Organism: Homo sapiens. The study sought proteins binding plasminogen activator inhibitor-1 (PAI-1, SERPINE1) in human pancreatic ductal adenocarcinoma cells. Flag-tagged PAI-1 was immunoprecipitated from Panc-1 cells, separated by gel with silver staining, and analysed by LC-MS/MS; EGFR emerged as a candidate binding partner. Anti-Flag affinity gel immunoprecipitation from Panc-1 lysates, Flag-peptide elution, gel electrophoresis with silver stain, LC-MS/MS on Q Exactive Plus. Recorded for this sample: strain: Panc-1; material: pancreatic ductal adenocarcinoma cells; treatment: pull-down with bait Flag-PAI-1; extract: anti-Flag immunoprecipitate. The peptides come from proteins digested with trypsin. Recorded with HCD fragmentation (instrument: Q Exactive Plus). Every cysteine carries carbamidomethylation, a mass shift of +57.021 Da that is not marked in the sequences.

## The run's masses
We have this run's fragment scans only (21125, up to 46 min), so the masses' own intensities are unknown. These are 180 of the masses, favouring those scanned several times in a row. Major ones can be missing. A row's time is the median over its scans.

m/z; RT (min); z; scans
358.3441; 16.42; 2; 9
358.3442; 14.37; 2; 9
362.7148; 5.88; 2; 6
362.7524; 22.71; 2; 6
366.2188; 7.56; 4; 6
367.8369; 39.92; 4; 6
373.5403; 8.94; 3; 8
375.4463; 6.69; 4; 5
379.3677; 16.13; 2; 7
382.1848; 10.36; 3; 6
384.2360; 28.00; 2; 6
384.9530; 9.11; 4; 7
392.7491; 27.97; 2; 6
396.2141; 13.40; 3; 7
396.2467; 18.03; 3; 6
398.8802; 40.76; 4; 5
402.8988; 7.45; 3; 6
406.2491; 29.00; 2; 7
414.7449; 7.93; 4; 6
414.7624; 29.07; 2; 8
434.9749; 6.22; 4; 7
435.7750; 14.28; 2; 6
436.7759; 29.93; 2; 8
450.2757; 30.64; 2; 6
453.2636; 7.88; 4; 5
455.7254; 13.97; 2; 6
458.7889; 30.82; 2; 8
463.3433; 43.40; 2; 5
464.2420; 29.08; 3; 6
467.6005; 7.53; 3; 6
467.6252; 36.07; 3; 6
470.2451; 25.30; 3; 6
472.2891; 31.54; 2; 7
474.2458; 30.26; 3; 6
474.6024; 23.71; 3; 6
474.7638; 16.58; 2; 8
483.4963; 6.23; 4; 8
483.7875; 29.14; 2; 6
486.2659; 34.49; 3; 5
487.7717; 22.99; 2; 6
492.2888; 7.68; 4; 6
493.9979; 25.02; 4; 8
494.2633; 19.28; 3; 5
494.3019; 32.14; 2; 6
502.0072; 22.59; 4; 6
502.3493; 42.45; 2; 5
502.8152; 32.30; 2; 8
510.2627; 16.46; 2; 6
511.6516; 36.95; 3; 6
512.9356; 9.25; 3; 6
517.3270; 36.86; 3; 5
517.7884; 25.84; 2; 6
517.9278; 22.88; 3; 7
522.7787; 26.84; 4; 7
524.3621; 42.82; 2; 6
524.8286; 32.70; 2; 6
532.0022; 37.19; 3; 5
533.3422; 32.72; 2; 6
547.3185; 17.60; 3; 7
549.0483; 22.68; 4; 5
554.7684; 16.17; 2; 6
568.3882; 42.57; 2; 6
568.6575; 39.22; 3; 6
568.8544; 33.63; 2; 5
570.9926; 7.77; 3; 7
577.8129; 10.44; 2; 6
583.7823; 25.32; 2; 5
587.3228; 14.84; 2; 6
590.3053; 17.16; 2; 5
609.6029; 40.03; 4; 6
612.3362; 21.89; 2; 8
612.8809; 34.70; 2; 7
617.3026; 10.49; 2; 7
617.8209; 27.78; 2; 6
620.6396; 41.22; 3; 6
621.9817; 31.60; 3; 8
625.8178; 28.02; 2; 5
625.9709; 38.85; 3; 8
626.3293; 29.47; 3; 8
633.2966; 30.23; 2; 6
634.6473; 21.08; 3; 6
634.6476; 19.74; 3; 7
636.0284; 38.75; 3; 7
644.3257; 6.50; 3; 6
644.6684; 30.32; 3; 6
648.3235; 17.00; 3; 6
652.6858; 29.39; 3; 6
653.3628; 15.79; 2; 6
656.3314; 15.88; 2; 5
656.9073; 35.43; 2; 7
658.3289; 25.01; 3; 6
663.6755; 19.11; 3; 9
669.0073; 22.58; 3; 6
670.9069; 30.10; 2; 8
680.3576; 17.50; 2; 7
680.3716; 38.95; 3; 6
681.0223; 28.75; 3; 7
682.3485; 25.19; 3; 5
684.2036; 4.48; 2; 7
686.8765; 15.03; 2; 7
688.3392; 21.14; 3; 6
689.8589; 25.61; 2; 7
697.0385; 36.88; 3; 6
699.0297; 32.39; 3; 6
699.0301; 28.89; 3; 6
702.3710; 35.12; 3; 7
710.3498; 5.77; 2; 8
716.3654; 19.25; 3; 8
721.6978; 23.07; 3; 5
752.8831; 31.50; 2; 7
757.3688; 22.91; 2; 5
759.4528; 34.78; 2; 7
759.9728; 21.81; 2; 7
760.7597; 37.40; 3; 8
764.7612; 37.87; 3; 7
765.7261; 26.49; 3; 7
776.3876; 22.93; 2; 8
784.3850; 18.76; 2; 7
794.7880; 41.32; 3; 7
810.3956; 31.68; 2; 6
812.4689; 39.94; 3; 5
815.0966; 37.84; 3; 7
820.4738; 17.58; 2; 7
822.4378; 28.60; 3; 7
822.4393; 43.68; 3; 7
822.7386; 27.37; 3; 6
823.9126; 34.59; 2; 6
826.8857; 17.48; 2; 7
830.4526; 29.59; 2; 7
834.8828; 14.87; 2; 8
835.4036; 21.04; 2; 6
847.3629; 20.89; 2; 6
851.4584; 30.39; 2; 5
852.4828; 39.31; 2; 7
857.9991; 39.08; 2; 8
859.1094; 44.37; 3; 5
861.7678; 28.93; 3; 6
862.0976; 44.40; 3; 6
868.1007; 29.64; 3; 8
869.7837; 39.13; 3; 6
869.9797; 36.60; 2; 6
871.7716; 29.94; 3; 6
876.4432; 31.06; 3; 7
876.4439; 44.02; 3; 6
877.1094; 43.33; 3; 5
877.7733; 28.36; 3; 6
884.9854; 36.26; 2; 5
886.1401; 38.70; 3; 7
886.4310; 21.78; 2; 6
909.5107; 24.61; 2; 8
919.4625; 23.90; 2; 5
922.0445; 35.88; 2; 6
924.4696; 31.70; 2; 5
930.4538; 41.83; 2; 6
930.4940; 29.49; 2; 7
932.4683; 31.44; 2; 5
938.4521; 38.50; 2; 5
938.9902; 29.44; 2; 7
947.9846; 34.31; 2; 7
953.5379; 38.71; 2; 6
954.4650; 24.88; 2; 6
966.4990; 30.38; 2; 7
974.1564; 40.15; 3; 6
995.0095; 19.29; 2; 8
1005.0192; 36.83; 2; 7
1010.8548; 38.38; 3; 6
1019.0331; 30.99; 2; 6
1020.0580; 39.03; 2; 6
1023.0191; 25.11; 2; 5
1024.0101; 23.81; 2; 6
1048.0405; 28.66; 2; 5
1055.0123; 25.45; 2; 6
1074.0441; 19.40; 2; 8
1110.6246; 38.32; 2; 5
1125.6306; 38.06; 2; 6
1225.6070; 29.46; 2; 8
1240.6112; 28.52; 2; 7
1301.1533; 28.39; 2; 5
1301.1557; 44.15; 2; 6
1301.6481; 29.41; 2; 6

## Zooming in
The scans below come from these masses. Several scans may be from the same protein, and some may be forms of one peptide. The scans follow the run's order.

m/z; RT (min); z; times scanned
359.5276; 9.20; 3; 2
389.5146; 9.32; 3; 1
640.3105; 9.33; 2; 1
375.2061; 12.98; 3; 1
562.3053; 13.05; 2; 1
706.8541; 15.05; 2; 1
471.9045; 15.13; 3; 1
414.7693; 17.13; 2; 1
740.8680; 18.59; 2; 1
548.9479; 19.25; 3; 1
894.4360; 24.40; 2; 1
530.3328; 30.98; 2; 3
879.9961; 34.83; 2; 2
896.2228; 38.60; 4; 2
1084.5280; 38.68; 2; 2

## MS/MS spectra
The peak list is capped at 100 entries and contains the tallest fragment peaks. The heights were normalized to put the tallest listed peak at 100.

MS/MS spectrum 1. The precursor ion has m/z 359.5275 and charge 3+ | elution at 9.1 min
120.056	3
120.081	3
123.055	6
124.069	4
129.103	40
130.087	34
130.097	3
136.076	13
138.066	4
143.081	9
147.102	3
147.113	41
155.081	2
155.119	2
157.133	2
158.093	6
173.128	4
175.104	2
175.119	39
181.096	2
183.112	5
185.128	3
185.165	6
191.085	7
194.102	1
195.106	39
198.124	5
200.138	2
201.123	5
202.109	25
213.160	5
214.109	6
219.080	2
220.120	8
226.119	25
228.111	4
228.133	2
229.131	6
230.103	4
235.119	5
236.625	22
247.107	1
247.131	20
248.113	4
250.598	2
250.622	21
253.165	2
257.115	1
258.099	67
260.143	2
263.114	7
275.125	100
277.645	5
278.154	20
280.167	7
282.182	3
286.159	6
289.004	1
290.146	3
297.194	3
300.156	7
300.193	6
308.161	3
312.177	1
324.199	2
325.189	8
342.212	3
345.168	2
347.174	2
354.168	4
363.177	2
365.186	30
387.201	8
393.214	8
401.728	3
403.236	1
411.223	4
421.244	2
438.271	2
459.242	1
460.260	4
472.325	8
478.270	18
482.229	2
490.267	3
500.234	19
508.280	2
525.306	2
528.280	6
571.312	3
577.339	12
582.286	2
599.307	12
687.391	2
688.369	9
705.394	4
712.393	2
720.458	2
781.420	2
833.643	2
Peptide: HHPQVLSMK - 0.99
From: Bifunctional purine biosynthesis protein ATIC (ATIC, P31939)
Peak identities:
275.125,b2
147.113,y1
129.103,y1-H2O
130.087,y1-NH3
365.186,y3
226.119,int. PQ
250.622,b4 2+
247.131,a2
278.154,y2
500.234,b4
478.270,y4
577.339,y5
599.307,b5
688.369,y6-NH3
325.189,int. PQV
393.214,y7-NH3 2+
280.167,y5-H2O 2+
300.156,b5 2+
191.085,int. SM-CO
300.193,int. VLS
185.165,int. VL-CO
213.160,int. VL
201.123,int. LS
198.124,int. PQ-CO
235.119,int. HP
183.112,int. LS-H2O
138.066,b2 2+
354.168,b3-H2O
705.394,y6
173.128,int. LS-CO
460.260,y4-H2O
401.728,y7 2+
571.312,a5
282.182,int. VLS-H2O
363.177,int. HPQ
200.138,int. QV-CO
687.391,y6-H2O
438.271,int. PQVL
712.393,b6
228.133,int. QV
219.080,int. SM
347.174,y3-H2O
482.229,b4-H2O
260.143,y2-H2O
525.306,int. PQVLS
257.115,b2-H2O

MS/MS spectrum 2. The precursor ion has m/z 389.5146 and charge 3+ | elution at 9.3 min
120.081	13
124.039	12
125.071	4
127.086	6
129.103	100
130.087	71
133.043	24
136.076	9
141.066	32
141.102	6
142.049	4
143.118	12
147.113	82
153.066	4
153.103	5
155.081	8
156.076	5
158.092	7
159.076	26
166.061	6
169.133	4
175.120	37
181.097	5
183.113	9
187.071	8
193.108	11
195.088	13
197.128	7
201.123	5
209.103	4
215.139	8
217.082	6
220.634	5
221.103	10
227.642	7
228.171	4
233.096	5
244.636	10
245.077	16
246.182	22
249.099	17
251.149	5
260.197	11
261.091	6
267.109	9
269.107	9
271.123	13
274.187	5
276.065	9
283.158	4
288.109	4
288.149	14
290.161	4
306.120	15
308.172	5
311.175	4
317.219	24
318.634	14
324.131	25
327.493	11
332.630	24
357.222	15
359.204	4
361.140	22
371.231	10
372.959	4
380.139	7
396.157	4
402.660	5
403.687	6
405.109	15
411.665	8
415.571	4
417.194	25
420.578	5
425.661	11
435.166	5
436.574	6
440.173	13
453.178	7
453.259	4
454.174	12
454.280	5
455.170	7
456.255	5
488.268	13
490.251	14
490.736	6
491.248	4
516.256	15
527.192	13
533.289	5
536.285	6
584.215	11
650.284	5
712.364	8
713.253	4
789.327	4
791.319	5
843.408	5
Peptide: GEHMEEHGIK - 0.99
From: Thioredoxin reductase 1, cytoplasmic (TXNRD1, Q16881)
Peak identities:
129.103,y1-H2O
147.113,y1
130.087,y1-NH3
159.076,a2
324.131,b3
317.219,y3
306.120,b3-H2O
527.192,int. EHME
454.174,b8 2+
425.661,b7 2+
584.215,b5
327.493,y8 3+
260.197,y2
712.364,y6
187.071,b2
453.178,int. EEHG
227.642,y4 2+
455.170,b4
490.736,y8 2+
843.408,y7
308.172,int. HGI
454.280,y4
283.158,y5-H2O 2+
713.253,b6

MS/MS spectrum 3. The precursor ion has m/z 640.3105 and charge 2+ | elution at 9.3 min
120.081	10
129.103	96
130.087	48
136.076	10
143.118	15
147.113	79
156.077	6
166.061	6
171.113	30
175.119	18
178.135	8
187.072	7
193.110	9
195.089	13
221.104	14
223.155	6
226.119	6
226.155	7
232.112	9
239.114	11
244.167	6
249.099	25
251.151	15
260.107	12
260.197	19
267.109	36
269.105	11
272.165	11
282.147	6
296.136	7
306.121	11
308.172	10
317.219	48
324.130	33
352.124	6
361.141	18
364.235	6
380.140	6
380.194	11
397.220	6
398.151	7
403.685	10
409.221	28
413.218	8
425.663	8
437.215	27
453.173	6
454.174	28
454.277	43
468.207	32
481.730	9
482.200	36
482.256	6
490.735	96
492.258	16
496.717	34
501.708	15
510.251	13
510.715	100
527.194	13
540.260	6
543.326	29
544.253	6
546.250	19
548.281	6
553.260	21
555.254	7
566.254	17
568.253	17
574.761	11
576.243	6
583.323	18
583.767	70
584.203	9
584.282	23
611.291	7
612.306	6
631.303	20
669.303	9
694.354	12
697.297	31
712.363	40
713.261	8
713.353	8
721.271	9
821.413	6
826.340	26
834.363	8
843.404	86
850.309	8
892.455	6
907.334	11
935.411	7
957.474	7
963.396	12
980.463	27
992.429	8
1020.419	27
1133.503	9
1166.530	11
Relative to scan 2, the neutral mass is about 113.08 Da heavier. The peaks in common include scan 2's y1, y2, y3, y4, y6, y7 and y8 2+. Shifted by that mass, divided by the ion's charge: that scan's b3 to 437.215 (b4 here), b4 to 568.253 (b5 here), b5 to 697.297 (b6 here), b6 to 826.340 (b7 here), b7 2+ to 482.200 (b8 2+ here).
Peptide: IGEHMEEHGIK - 0.99
From: Thioredoxin reductase 1, cytoplasmic (TXNRD1, Q16881)
Peak identities:
510.715,b9 2+
129.103,y1-H2O
490.735,y8 2+
843.404,y7
147.113,y1
583.767,y10 2+
317.219,y3
130.087,y1-NH3
454.277,y4
712.363,y6
482.200,b8 2+
267.109,int. EH
324.130,int. GEH
697.297,b6
171.113,b2
409.221,a4
980.463,y8
437.215,b4
1020.419,b9
826.340,b7
249.099,int. EH-H2O
631.303,precursor-H2O 2+
546.250,y9-H2O 2+
260.197,y2
583.323,y5
568.253,b5
501.708,b9-H2O 2+
143.118,a2
527.194,int. EHME
195.089,int. HG
963.396,b8
694.354,y6-H2O
1166.530,y10
269.105,int. HM
306.121,int. GEH-H2O
574.761,y10-H2O 2+
239.114,int. EH-CO
308.172,int. HGI
481.730,y8-H2O 2+
669.303,a6
1133.503,b10
992.429,a9
935.411,a8
555.254,y9 2+
187.072,int. GE
398.151,int. EHM
453.173,int. EEHG
282.147,b3-H2O
540.260,a5
380.140,int. EHM-H2O

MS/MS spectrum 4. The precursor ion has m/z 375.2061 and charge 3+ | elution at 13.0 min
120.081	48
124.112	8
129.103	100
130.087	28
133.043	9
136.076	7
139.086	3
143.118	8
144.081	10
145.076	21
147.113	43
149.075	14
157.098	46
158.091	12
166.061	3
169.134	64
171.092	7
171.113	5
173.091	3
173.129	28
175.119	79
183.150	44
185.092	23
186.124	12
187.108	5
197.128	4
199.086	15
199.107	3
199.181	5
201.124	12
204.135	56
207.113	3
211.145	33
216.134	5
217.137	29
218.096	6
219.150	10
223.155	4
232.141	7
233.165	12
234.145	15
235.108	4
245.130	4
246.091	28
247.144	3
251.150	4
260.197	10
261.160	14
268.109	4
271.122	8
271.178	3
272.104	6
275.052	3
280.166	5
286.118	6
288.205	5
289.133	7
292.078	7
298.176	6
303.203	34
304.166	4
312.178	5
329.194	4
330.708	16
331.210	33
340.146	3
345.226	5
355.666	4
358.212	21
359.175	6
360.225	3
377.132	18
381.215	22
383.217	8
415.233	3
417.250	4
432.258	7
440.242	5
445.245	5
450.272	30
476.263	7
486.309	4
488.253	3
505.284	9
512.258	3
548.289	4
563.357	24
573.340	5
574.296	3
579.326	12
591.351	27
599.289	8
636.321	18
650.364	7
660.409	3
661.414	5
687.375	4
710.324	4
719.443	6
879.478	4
Peptide: LMCKPIFSK - 0.99
From: Eukaryotic translation initiation factor 2 subunit 3 (EIF2S3, P41091)
Peak identities:
129.103,y1-H2O
120.081,imm(F)
147.113,y1
217.137,a2
130.087,y1-NH3
591.351,y5
381.215,y3
234.145,y2
133.043,imm(C(cam))
719.443,y6
440.242,y7 2+
573.340,y5-H2O
216.134,y2-H2O
245.130,b2
879.478,y7
360.225,y6 2+
Probable second peptide in the scan: SPLFVGK, charge 2, m/z 374.22; its peaks: b2 185.092, y2 204.135, b3 298.176, y3 303.203, b4 445.245, y4 450.272, y5 563.357, y6 660.409

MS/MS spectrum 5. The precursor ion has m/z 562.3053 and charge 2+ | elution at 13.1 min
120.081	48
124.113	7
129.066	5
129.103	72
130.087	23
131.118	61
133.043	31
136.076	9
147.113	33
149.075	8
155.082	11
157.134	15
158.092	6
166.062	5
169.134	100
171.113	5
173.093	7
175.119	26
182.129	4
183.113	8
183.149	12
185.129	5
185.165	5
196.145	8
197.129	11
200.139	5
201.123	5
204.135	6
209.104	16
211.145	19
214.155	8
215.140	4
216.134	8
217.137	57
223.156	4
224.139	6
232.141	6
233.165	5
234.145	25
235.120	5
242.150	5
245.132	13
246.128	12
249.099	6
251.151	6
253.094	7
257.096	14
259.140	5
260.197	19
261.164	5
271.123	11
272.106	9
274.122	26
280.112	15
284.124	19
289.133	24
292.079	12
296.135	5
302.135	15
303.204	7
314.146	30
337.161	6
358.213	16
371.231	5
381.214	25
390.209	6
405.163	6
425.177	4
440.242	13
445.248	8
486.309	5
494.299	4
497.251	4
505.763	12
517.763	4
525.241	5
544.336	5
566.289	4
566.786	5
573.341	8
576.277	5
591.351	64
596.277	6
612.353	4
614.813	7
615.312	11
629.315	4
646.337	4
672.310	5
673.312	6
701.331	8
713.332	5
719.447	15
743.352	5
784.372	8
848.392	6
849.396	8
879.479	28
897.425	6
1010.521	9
Same neutral mass as scan 4, in a different charge state and at about the same time. Shared peaks include scan 4's b2, y1, y2, y3, y5, y6, y7 and y7 2+.
Peptide: LMCKPIFSK - 0.99
From: Eukaryotic translation initiation factor 2 subunit 3 (EIF2S3, P41091)
Peak identities:
129.103,y1-H2O
591.351,y5
217.137,a2
120.081,imm(F)
147.113,y1
133.043,imm(C(cam))
879.479,y7
381.214,y3
234.145,y2
130.087,y1-NH3
358.213,int. PIF
719.447,y6
245.132,b2
440.242,y7 2+
505.763,y8 2+
1010.521,y8
216.134,y2-H2O
445.248,int. PIFS
573.341,y5-H2O
405.163,b3
486.309,int. KPIF
497.251,y8-NH3 2+
494.299,y4

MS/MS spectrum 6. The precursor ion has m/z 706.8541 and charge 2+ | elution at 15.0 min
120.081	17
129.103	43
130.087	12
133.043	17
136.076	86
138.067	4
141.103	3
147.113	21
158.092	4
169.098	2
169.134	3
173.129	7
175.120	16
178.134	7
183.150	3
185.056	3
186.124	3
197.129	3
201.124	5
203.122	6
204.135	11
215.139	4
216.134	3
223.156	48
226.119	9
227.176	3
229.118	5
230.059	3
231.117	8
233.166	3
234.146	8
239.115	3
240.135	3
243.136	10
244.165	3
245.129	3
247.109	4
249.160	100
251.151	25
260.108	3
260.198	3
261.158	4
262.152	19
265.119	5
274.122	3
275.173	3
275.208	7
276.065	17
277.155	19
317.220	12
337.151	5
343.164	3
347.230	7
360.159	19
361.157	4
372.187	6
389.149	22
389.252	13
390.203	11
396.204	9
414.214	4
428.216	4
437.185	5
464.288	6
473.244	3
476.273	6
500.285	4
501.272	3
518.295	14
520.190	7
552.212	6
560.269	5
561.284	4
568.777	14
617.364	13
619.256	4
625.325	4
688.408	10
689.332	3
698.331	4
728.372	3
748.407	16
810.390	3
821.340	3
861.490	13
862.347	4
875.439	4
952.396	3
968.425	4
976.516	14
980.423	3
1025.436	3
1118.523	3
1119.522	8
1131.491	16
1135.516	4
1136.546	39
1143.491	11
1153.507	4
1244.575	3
Peptide: YICDLMVENKK - 0.99
From: Phosphatidylinositol-3,5-bisphosphate 3-phosphatase MTMR14 (MTMR14, Q8NCE2)
Peak identities:
249.160,a2
136.076,imm(Y)
129.103,y1-H2O
1136.546,y9
389.149,int. ICD
147.113,y1
360.159,int. DLM
277.155,b2
276.065,int. CD
133.043,imm(C(cam))
748.407,y6
568.777,y9 2+
976.516,y8
518.295,y4
389.252,y3
861.490,y7
617.364,y5
130.087,y1-NH3
1119.522,y9-NH3
231.117,int. MV
275.208,y2
520.190,int. CDLM
372.187,int. ENK
203.122,int. MV-CO
552.212,b4
560.269,y9-NH3 2+
201.124,int. DL-CO
437.185,b3
229.118,int. DL
500.285,y4-H2O
625.325,y10 2+
698.331,precursor-NH3 2+
473.244,int. LMVE
343.164,int. VEN
274.122,int. IC
501.272,y4-NH3

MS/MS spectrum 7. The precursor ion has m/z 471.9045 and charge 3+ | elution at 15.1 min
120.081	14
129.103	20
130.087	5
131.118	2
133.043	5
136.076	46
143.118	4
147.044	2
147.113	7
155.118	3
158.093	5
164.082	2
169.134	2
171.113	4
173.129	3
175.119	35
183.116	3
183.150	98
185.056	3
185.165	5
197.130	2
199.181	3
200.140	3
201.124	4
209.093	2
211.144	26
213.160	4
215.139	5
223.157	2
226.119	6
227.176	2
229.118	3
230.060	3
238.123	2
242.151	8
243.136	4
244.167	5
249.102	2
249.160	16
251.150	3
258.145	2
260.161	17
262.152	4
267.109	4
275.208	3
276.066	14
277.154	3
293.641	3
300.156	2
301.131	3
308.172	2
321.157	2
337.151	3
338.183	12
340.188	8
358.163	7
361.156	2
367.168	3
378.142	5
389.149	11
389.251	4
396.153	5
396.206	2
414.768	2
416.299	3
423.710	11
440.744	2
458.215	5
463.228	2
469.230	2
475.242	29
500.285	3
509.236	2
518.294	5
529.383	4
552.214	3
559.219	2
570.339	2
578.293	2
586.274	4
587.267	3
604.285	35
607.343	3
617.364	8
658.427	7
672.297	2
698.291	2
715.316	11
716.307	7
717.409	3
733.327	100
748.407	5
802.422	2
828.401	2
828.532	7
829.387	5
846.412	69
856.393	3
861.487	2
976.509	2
Peptide: YICDLMVENKK with an M+1 precursor - 0.90
From: Phosphatidylinositol-3,5-bisphosphate 3-phosphatase MTMR14 (MTMR14, Q8NCE2)
Peak identities:
136.076,imm(Y)
129.103,y1-H2O
249.160,a2
617.364,y5
147.113,y1
130.087,y1-NH3
133.043,imm(C(cam))
518.294,y4
748.407,y6
389.251,y3
552.214,b4
277.154,b2
500.285,y4-H2O
275.208,y2
861.487,y7
976.509,y8

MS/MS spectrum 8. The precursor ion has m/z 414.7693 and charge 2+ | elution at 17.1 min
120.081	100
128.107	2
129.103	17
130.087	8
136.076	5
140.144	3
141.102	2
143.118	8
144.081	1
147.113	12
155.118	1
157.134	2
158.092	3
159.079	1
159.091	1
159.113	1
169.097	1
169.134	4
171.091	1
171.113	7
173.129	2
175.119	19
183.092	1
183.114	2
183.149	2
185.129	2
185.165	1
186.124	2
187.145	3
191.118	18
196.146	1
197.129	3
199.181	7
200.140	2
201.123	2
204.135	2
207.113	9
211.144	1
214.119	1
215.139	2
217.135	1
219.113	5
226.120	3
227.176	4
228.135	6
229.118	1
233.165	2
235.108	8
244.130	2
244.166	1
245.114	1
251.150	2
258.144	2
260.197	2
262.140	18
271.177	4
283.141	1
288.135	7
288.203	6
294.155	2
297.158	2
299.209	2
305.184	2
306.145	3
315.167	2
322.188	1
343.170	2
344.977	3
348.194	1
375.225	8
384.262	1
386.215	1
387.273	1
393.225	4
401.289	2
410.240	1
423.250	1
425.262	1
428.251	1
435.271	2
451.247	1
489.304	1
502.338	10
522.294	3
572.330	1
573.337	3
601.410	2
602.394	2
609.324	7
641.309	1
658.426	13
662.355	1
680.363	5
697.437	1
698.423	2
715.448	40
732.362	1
Peptide: IGGVTLLR - 0.99
From: Bifunctional purine biosynthesis protein ATIC (ATIC, P31939)
Peak identities:
715.448,y7
175.119,y1
658.426,y6
502.338,y4
143.118,a2
171.113,b2
288.203,y2
228.135,b3
271.177,y2-NH3
158.092,y1-NH3
200.140,a3
401.289,y3
601.410,y5
315.167,int. GGVT
258.144,int. GVT
698.423,y7-NH3
428.251,b5
410.240,b5-H2O
214.119,int. GGV
697.437,y7-H2O
384.262,y3-NH3

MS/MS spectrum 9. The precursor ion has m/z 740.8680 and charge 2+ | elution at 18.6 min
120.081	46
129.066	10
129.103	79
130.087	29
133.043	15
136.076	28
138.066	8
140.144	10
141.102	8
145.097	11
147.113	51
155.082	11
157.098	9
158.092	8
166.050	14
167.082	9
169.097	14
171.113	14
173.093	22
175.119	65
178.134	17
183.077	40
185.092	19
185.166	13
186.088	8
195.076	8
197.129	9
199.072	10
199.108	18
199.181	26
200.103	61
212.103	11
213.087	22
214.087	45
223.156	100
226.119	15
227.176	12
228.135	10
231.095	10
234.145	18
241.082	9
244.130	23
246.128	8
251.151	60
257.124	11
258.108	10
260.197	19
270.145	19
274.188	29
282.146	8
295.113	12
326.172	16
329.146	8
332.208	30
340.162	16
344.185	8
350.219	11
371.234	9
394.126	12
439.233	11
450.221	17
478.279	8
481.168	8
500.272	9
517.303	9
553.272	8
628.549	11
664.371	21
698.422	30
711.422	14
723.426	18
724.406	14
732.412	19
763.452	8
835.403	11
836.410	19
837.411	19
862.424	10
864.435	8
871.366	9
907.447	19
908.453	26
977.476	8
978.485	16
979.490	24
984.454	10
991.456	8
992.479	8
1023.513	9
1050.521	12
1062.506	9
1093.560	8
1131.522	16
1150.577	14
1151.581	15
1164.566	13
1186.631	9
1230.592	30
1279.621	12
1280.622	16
Peptide: HIVFLEYESSEK - 0.99
From: Phosphatidylinositol-3,5-bisphosphate 3-phosphatase MTMR14 (MTMR14, Q8NCE2)
Peak identities:
223.156,a2
129.103,y1-H2O
251.151,b2
147.113,y1
120.081,imm(F)
332.208,b3-H2O
1230.592,y10
130.087,y1-NH3
136.076,imm(Y)
450.221,y4
1131.522,y9
350.219,b3
984.454,y8
871.366,y7
Probable second peptide in the scan: TPAFAESVTEGDVR, charge 2, m/z 739.86; its peaks: y1 175.119, b2 199.108, b3 270.145, y2 274.188, y8 862.424, y10 1062.506, y12 1280.622

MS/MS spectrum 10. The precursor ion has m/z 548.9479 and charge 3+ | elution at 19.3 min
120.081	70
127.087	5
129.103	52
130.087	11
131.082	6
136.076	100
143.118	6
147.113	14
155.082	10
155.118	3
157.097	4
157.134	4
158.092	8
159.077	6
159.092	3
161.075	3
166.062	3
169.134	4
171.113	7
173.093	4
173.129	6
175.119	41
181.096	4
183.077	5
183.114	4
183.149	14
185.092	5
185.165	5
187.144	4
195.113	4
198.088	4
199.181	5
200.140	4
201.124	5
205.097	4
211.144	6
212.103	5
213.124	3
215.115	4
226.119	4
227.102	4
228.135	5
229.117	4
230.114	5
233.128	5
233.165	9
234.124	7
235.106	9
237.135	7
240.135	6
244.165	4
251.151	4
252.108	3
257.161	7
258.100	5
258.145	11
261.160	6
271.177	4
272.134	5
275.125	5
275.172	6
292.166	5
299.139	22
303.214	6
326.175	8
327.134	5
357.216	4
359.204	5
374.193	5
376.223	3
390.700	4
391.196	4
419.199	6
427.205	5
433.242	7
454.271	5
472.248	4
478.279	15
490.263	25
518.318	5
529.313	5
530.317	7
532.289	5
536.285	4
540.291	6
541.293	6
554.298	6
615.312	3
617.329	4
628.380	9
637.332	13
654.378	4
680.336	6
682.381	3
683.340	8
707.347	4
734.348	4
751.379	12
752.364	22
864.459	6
Peptide: YYKVEPLDFGGTQK - 0.99
From: Beta-hexosaminidase subunit beta (HEXB, P07686)
Peak identities:
136.076,imm(Y)
120.081,imm(F)
129.103,y1-H2O
490.263,y5
299.139,a2
752.364,y7
147.113,y1
637.332,y6
258.145,y2-NH3
130.087,y1-NH3
683.340,b5
433.242,y4
257.161,y2-H2O
554.298,b4
275.172,y2
327.134,b2
536.285,b4-H2O
734.348,y7-H2O
390.700,b6 2+
357.216,int. KVE
472.248,y5-H2O
376.223,y3

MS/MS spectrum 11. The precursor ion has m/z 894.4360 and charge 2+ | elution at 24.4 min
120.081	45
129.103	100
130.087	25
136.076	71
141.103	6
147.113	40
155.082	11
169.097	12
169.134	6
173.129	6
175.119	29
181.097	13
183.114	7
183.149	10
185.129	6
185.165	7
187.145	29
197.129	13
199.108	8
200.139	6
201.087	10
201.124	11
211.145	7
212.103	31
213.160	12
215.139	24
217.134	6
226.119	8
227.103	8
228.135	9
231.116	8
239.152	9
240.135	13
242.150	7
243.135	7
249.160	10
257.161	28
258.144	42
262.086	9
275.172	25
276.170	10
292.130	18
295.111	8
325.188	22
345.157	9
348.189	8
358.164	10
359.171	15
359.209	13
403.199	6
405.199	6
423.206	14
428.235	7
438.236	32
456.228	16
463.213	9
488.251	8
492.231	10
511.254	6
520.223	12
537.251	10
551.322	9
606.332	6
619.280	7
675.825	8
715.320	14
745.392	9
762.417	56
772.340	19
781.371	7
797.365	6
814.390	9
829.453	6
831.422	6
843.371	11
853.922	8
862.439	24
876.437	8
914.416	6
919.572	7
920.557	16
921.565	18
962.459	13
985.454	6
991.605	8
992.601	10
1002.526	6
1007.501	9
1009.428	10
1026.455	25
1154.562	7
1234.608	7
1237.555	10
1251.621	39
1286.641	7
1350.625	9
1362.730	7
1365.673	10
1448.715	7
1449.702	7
Peptide: KFM[Oxidation]NPFNMPNLYQK - 0.99
From: Stress-induced-phosphoprotein 1 (STIP1, P31948)
Peak identities:
129.103,y1-H2O
136.076,imm(Y)
762.417,y6
120.081,imm(F)
258.144,y2-NH3
147.113,y1
1251.621,y10
438.236,y3
257.161,y2-H2O
130.087,y1-NH3
1026.455,b8
275.172,y2
862.439,precursor-CH4SO 2+
325.188,int. PNL
456.228,int. MPNL
359.171,int. NPF
423.206,b3
962.459,b8-CH4SO
359.209,b3-CH4SO
520.223,b4-NH3
276.170,b2
1237.555,b10
537.251,b4
1009.428,b8-NH3
1365.673,y11
1007.501,y8
551.322,y4
745.392,y6-NH3
1350.625,b11
876.437,y7-NH3
675.825,b11 2+
488.251,int. PNLY
1449.702,b12-CH4SO
619.280,b10 2+
781.371,b6
1286.641,b11-CH4SO
1154.562,y9
405.199,b3-H2O
831.422,b7-CH4SO

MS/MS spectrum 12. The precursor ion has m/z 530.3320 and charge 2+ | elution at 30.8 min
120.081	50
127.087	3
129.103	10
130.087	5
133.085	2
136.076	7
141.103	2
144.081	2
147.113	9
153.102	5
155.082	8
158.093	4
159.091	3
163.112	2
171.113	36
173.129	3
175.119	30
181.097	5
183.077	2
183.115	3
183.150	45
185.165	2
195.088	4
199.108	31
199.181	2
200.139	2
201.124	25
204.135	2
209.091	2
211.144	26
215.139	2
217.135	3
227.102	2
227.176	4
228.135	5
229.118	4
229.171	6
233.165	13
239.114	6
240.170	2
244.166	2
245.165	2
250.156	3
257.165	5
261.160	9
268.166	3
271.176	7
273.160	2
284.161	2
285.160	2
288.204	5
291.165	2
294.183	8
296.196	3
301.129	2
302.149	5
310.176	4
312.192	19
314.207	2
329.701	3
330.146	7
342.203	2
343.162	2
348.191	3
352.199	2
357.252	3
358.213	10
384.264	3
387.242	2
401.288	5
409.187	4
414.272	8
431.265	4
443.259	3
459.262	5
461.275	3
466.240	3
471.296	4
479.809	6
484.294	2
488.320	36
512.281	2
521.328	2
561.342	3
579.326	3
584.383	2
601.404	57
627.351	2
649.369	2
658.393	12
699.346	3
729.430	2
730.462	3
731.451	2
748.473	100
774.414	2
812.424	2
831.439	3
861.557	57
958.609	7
Peptide: TPLFISLLR - 0.99
From: Phosphatidylinositol-3,5-bisphosphate 3-phosphatase MTMR14 (MTMR14, Q8NCE2)
Peak identities:
748.473,y6
601.404,y5
861.557,y7
120.081,imm(F)
183.150,int. PL-CO
171.113,a2
488.320,y4
199.108,b2
175.119,y1
211.144,int. PL
201.124,int. IS
312.192,b3
233.165,int. LF-CO
358.213,int. PLF
261.160,int. LF
294.183,b3-H2O
271.176,y2-NH3
958.609,y8
479.809,y8 2+
459.262,b4
288.204,y2
181.097,b2-H2O
401.288,y3
158.093,y1-NH3
431.265,a4
471.296,y4-NH3
227.176,int. LL
348.191,int. FIS
183.115,int. IS-H2O
296.196,int. ISL-H2O
173.129,int. IS-CO
384.264,y3-NH3
730.462,y6-H2O
461.275,int. LFIS
314.207,int. ISL
731.451,y6-NH3
199.181,int. LL-CO
584.383,y5-NH3
521.328,precursor-H2O 2+

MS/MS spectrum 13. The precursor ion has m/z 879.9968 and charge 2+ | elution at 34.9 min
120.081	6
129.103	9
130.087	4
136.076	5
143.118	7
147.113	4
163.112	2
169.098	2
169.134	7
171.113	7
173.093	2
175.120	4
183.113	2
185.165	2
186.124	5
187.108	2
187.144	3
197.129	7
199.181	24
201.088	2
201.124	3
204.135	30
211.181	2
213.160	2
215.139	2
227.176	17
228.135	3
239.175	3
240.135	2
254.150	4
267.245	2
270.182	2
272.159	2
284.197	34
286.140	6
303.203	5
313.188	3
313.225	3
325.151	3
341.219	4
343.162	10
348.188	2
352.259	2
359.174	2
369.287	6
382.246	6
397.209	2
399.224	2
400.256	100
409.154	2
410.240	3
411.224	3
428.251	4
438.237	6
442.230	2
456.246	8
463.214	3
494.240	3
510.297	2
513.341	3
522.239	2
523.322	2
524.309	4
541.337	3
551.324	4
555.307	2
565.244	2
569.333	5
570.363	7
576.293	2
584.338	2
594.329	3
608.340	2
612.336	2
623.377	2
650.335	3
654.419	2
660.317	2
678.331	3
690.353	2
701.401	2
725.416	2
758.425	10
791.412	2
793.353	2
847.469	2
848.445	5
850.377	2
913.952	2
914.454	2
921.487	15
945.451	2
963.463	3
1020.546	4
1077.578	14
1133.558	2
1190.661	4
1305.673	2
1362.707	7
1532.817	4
Peptide: ILGLGDLGVYGMGIPVGK - 0.99
From: NAD-dependent malic enzyme, mitochondrial (ME2, P23368)
Peak identities:
400.256,y4
284.197,b3
204.135,y2
199.181,a2
227.176,b2
921.487,y9
1077.578,y11
758.425,y8
343.162,int. GLGD
129.103,y1-H2O
169.134,int. PV-CO
1362.707,y14
197.129,int. PV
171.113,int. LG
570.363,y6
143.118,int. LG-CO
382.246,y4-H2O
286.140,int. LGD
186.124,y2-H2O
569.333,b6
303.203,y3
136.076,imm(Y)
1190.661,y12
254.150,int. PVG
551.324,b6-H2O
1532.817,y16
147.113,y1
341.219,int. LGLG
130.087,y1-NH3
228.135,int. GLG
541.337,a6
513.341,y5
270.182,int. LGV
187.108,y2-NH3
701.401,y7
399.224,int. LGDL
359.174,int. GMGI
409.154,int. YGMG

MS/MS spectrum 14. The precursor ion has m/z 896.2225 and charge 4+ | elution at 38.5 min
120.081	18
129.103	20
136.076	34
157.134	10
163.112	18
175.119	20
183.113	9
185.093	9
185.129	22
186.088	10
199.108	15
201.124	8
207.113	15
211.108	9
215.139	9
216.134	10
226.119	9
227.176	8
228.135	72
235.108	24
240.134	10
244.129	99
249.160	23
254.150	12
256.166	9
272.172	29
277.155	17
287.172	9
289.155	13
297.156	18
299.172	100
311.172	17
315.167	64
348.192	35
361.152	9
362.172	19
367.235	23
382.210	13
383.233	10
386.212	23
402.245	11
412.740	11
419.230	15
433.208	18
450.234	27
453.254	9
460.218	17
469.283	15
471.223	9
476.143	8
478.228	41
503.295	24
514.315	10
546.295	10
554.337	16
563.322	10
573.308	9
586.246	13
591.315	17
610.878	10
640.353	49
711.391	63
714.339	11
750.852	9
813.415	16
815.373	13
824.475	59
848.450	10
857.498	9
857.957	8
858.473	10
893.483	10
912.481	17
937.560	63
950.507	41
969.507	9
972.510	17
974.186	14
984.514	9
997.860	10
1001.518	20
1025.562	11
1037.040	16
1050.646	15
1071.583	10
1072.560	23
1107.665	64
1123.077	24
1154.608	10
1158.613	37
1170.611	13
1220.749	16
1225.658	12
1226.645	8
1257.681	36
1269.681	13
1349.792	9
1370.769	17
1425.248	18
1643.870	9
Peptide: SGVAYIAAPSGSAADKVVIEACDELGIILAHTNLR - 0.99
From: Bifunctional purine biosynthesis protein ATIC (ATIC, P31939)
Peak identities:
244.129,b3
228.135,int. NL
315.167,b4
1107.665,y10
711.391,y6
937.560,y8
824.475,y7
640.353,y5
478.228,b5
950.507,y27 3+
348.192,int. AYI
136.076,imm(Y)
450.234,a5
235.108,int. AY
503.295,y4
249.160,int. YI-CO
185.129,int. IA
175.119,y1
297.156,b4-H2O
1425.248,y27 2+
277.155,int. YI
460.218,b5-H2O
591.315,b6
1220.749,y11
554.337,y10 2+
207.113,int. AY-CO
469.283,y8 2+
1050.646,y9
419.230,int. AYIA
974.186,y28 3+
1225.658,y22 2+
402.245,y3
412.740,y7 2+
848.450,y15 2+
240.134,int. AAP
997.860,y29 3+
216.134,a3
157.134,int. IA-CO
563.322,a6
610.878,y11 2+
226.119,b3-H2O
287.172,a4
185.093,int. PS
573.308,b6-H2O
969.507,y17 2+
1349.792,y12
256.166,int. IAA
471.223,int. PSGSAA
476.143,int. EACD
227.176,int. II

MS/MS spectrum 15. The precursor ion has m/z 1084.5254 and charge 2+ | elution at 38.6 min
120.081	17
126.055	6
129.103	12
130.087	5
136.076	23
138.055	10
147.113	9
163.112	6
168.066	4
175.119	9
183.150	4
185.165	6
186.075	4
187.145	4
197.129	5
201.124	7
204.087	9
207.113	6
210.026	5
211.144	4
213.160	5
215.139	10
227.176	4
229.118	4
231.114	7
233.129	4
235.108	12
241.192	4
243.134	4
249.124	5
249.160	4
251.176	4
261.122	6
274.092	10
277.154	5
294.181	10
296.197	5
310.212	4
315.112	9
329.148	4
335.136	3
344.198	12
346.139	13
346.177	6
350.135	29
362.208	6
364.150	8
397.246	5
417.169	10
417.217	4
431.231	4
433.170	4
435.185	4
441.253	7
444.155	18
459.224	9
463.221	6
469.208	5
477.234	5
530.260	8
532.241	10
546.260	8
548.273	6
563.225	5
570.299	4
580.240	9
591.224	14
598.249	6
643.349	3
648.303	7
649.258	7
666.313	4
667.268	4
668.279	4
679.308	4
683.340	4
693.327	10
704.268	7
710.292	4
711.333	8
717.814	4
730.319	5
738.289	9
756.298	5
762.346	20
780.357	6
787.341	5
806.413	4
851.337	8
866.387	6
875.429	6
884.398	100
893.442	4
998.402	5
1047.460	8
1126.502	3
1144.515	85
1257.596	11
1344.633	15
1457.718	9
Peptide: YADFTLLSIPYPGCEFFK - 0.99
From: Phosphatidylinositol-3,5-bisphosphate 3-phosphatase MTMR14 (MTMR14, Q8NCE2)
Peak identities:
884.398,y7
1144.515,y9
350.135,b3
136.076,imm(Y)
444.155,int. PGCE
120.081,imm(F)
1344.633,y11
591.224,int. PGCEF
346.139,int. DFT-H2O
344.198,int. FTL-H2O
129.103,y1-H2O
235.108,b2
1257.596,y10
693.327,b6-H2O
294.181,y2
215.139,int. TL
738.289,int. PGCEFF
147.113,y1
315.112,int. PGC
580.240,b5-H2O
1457.718,y12
1047.460,y8
364.150,int. DFT
711.333,b6
201.124,int. LS
231.114,int. FT-H2O
704.268,int. PYPGCE
441.253,y3
866.387,y7-H2O
362.208,int. FTL
261.122,int. PY
207.113,a2
598.249,b5
197.129,int. TL-H2O
477.234,int. DFTL
130.087,y1-NH3
730.319,y5
249.124,int. FT
787.341,y6
277.154,y2-NH3
187.145,int. TL-CO
570.299,y4
211.144,int. IP
233.129,int. PY-CO
806.413,b7-H2O
227.176,int. LL
435.185,int. ADFT
893.442,b8-H2O
183.150,int. IP-CO
683.340,a6
1126.502,y9-H2O

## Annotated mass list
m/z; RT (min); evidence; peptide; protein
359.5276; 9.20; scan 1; HHPQVLSMK; ATIC
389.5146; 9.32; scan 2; GEHMEEHGIK; TXNRD1
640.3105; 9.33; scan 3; IGEHMEEHGIK; TXNRD1
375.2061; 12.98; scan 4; LMCKPIFSK; EIF2S3
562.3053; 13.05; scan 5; LMCKPIFSK; EIF2S3
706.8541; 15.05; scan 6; YICDLMVENKK; MTMR14
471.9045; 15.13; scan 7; YICDLMVENKK with an M+1 precursor; MTMR14
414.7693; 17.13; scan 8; IGGVTLLR; ATIC
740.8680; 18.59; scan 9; HIVFLEYESSEK; MTMR14
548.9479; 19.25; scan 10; YYKVEPLDFGGTQK; HEXB
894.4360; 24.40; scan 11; KFM[Oxidation]NPFNMPNLYQK; STIP1
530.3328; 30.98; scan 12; TPLFISLLR; MTMR14
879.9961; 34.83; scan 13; ILGLGDLGVYGMGIPVGK; ME2
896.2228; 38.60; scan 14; SGVAYIAAPSGSAADKVVIEACDELGIILAHTNLR; ATIC
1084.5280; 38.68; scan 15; YADFTLLSIPYPGCEFFK; MTMR14

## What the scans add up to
- Scans 1, 8 and 14: 3 peptides of Bifunctional purine biosynthesis protein ATIC (ATIC, P31939). These scans cover residues 126-133, 469-477 and 554-588 of its 592 residues.
- Scans 2 and 3: 2 peptides of Thioredoxin reductase 1, cytoplasmic (TXNRD1, Q16881). These scans cover residues 386-396 of its 649 residues.
- Scans 6, 7, 9, 12 and 15: 4 peptides of Phosphatidylinositol-3,5-bisphosphate 3-phosphatase MTMR14 (MTMR14, Q8NCE2). These scans cover residues 88-99, 210-220, 239-256 and 337-345 of its 650 residues.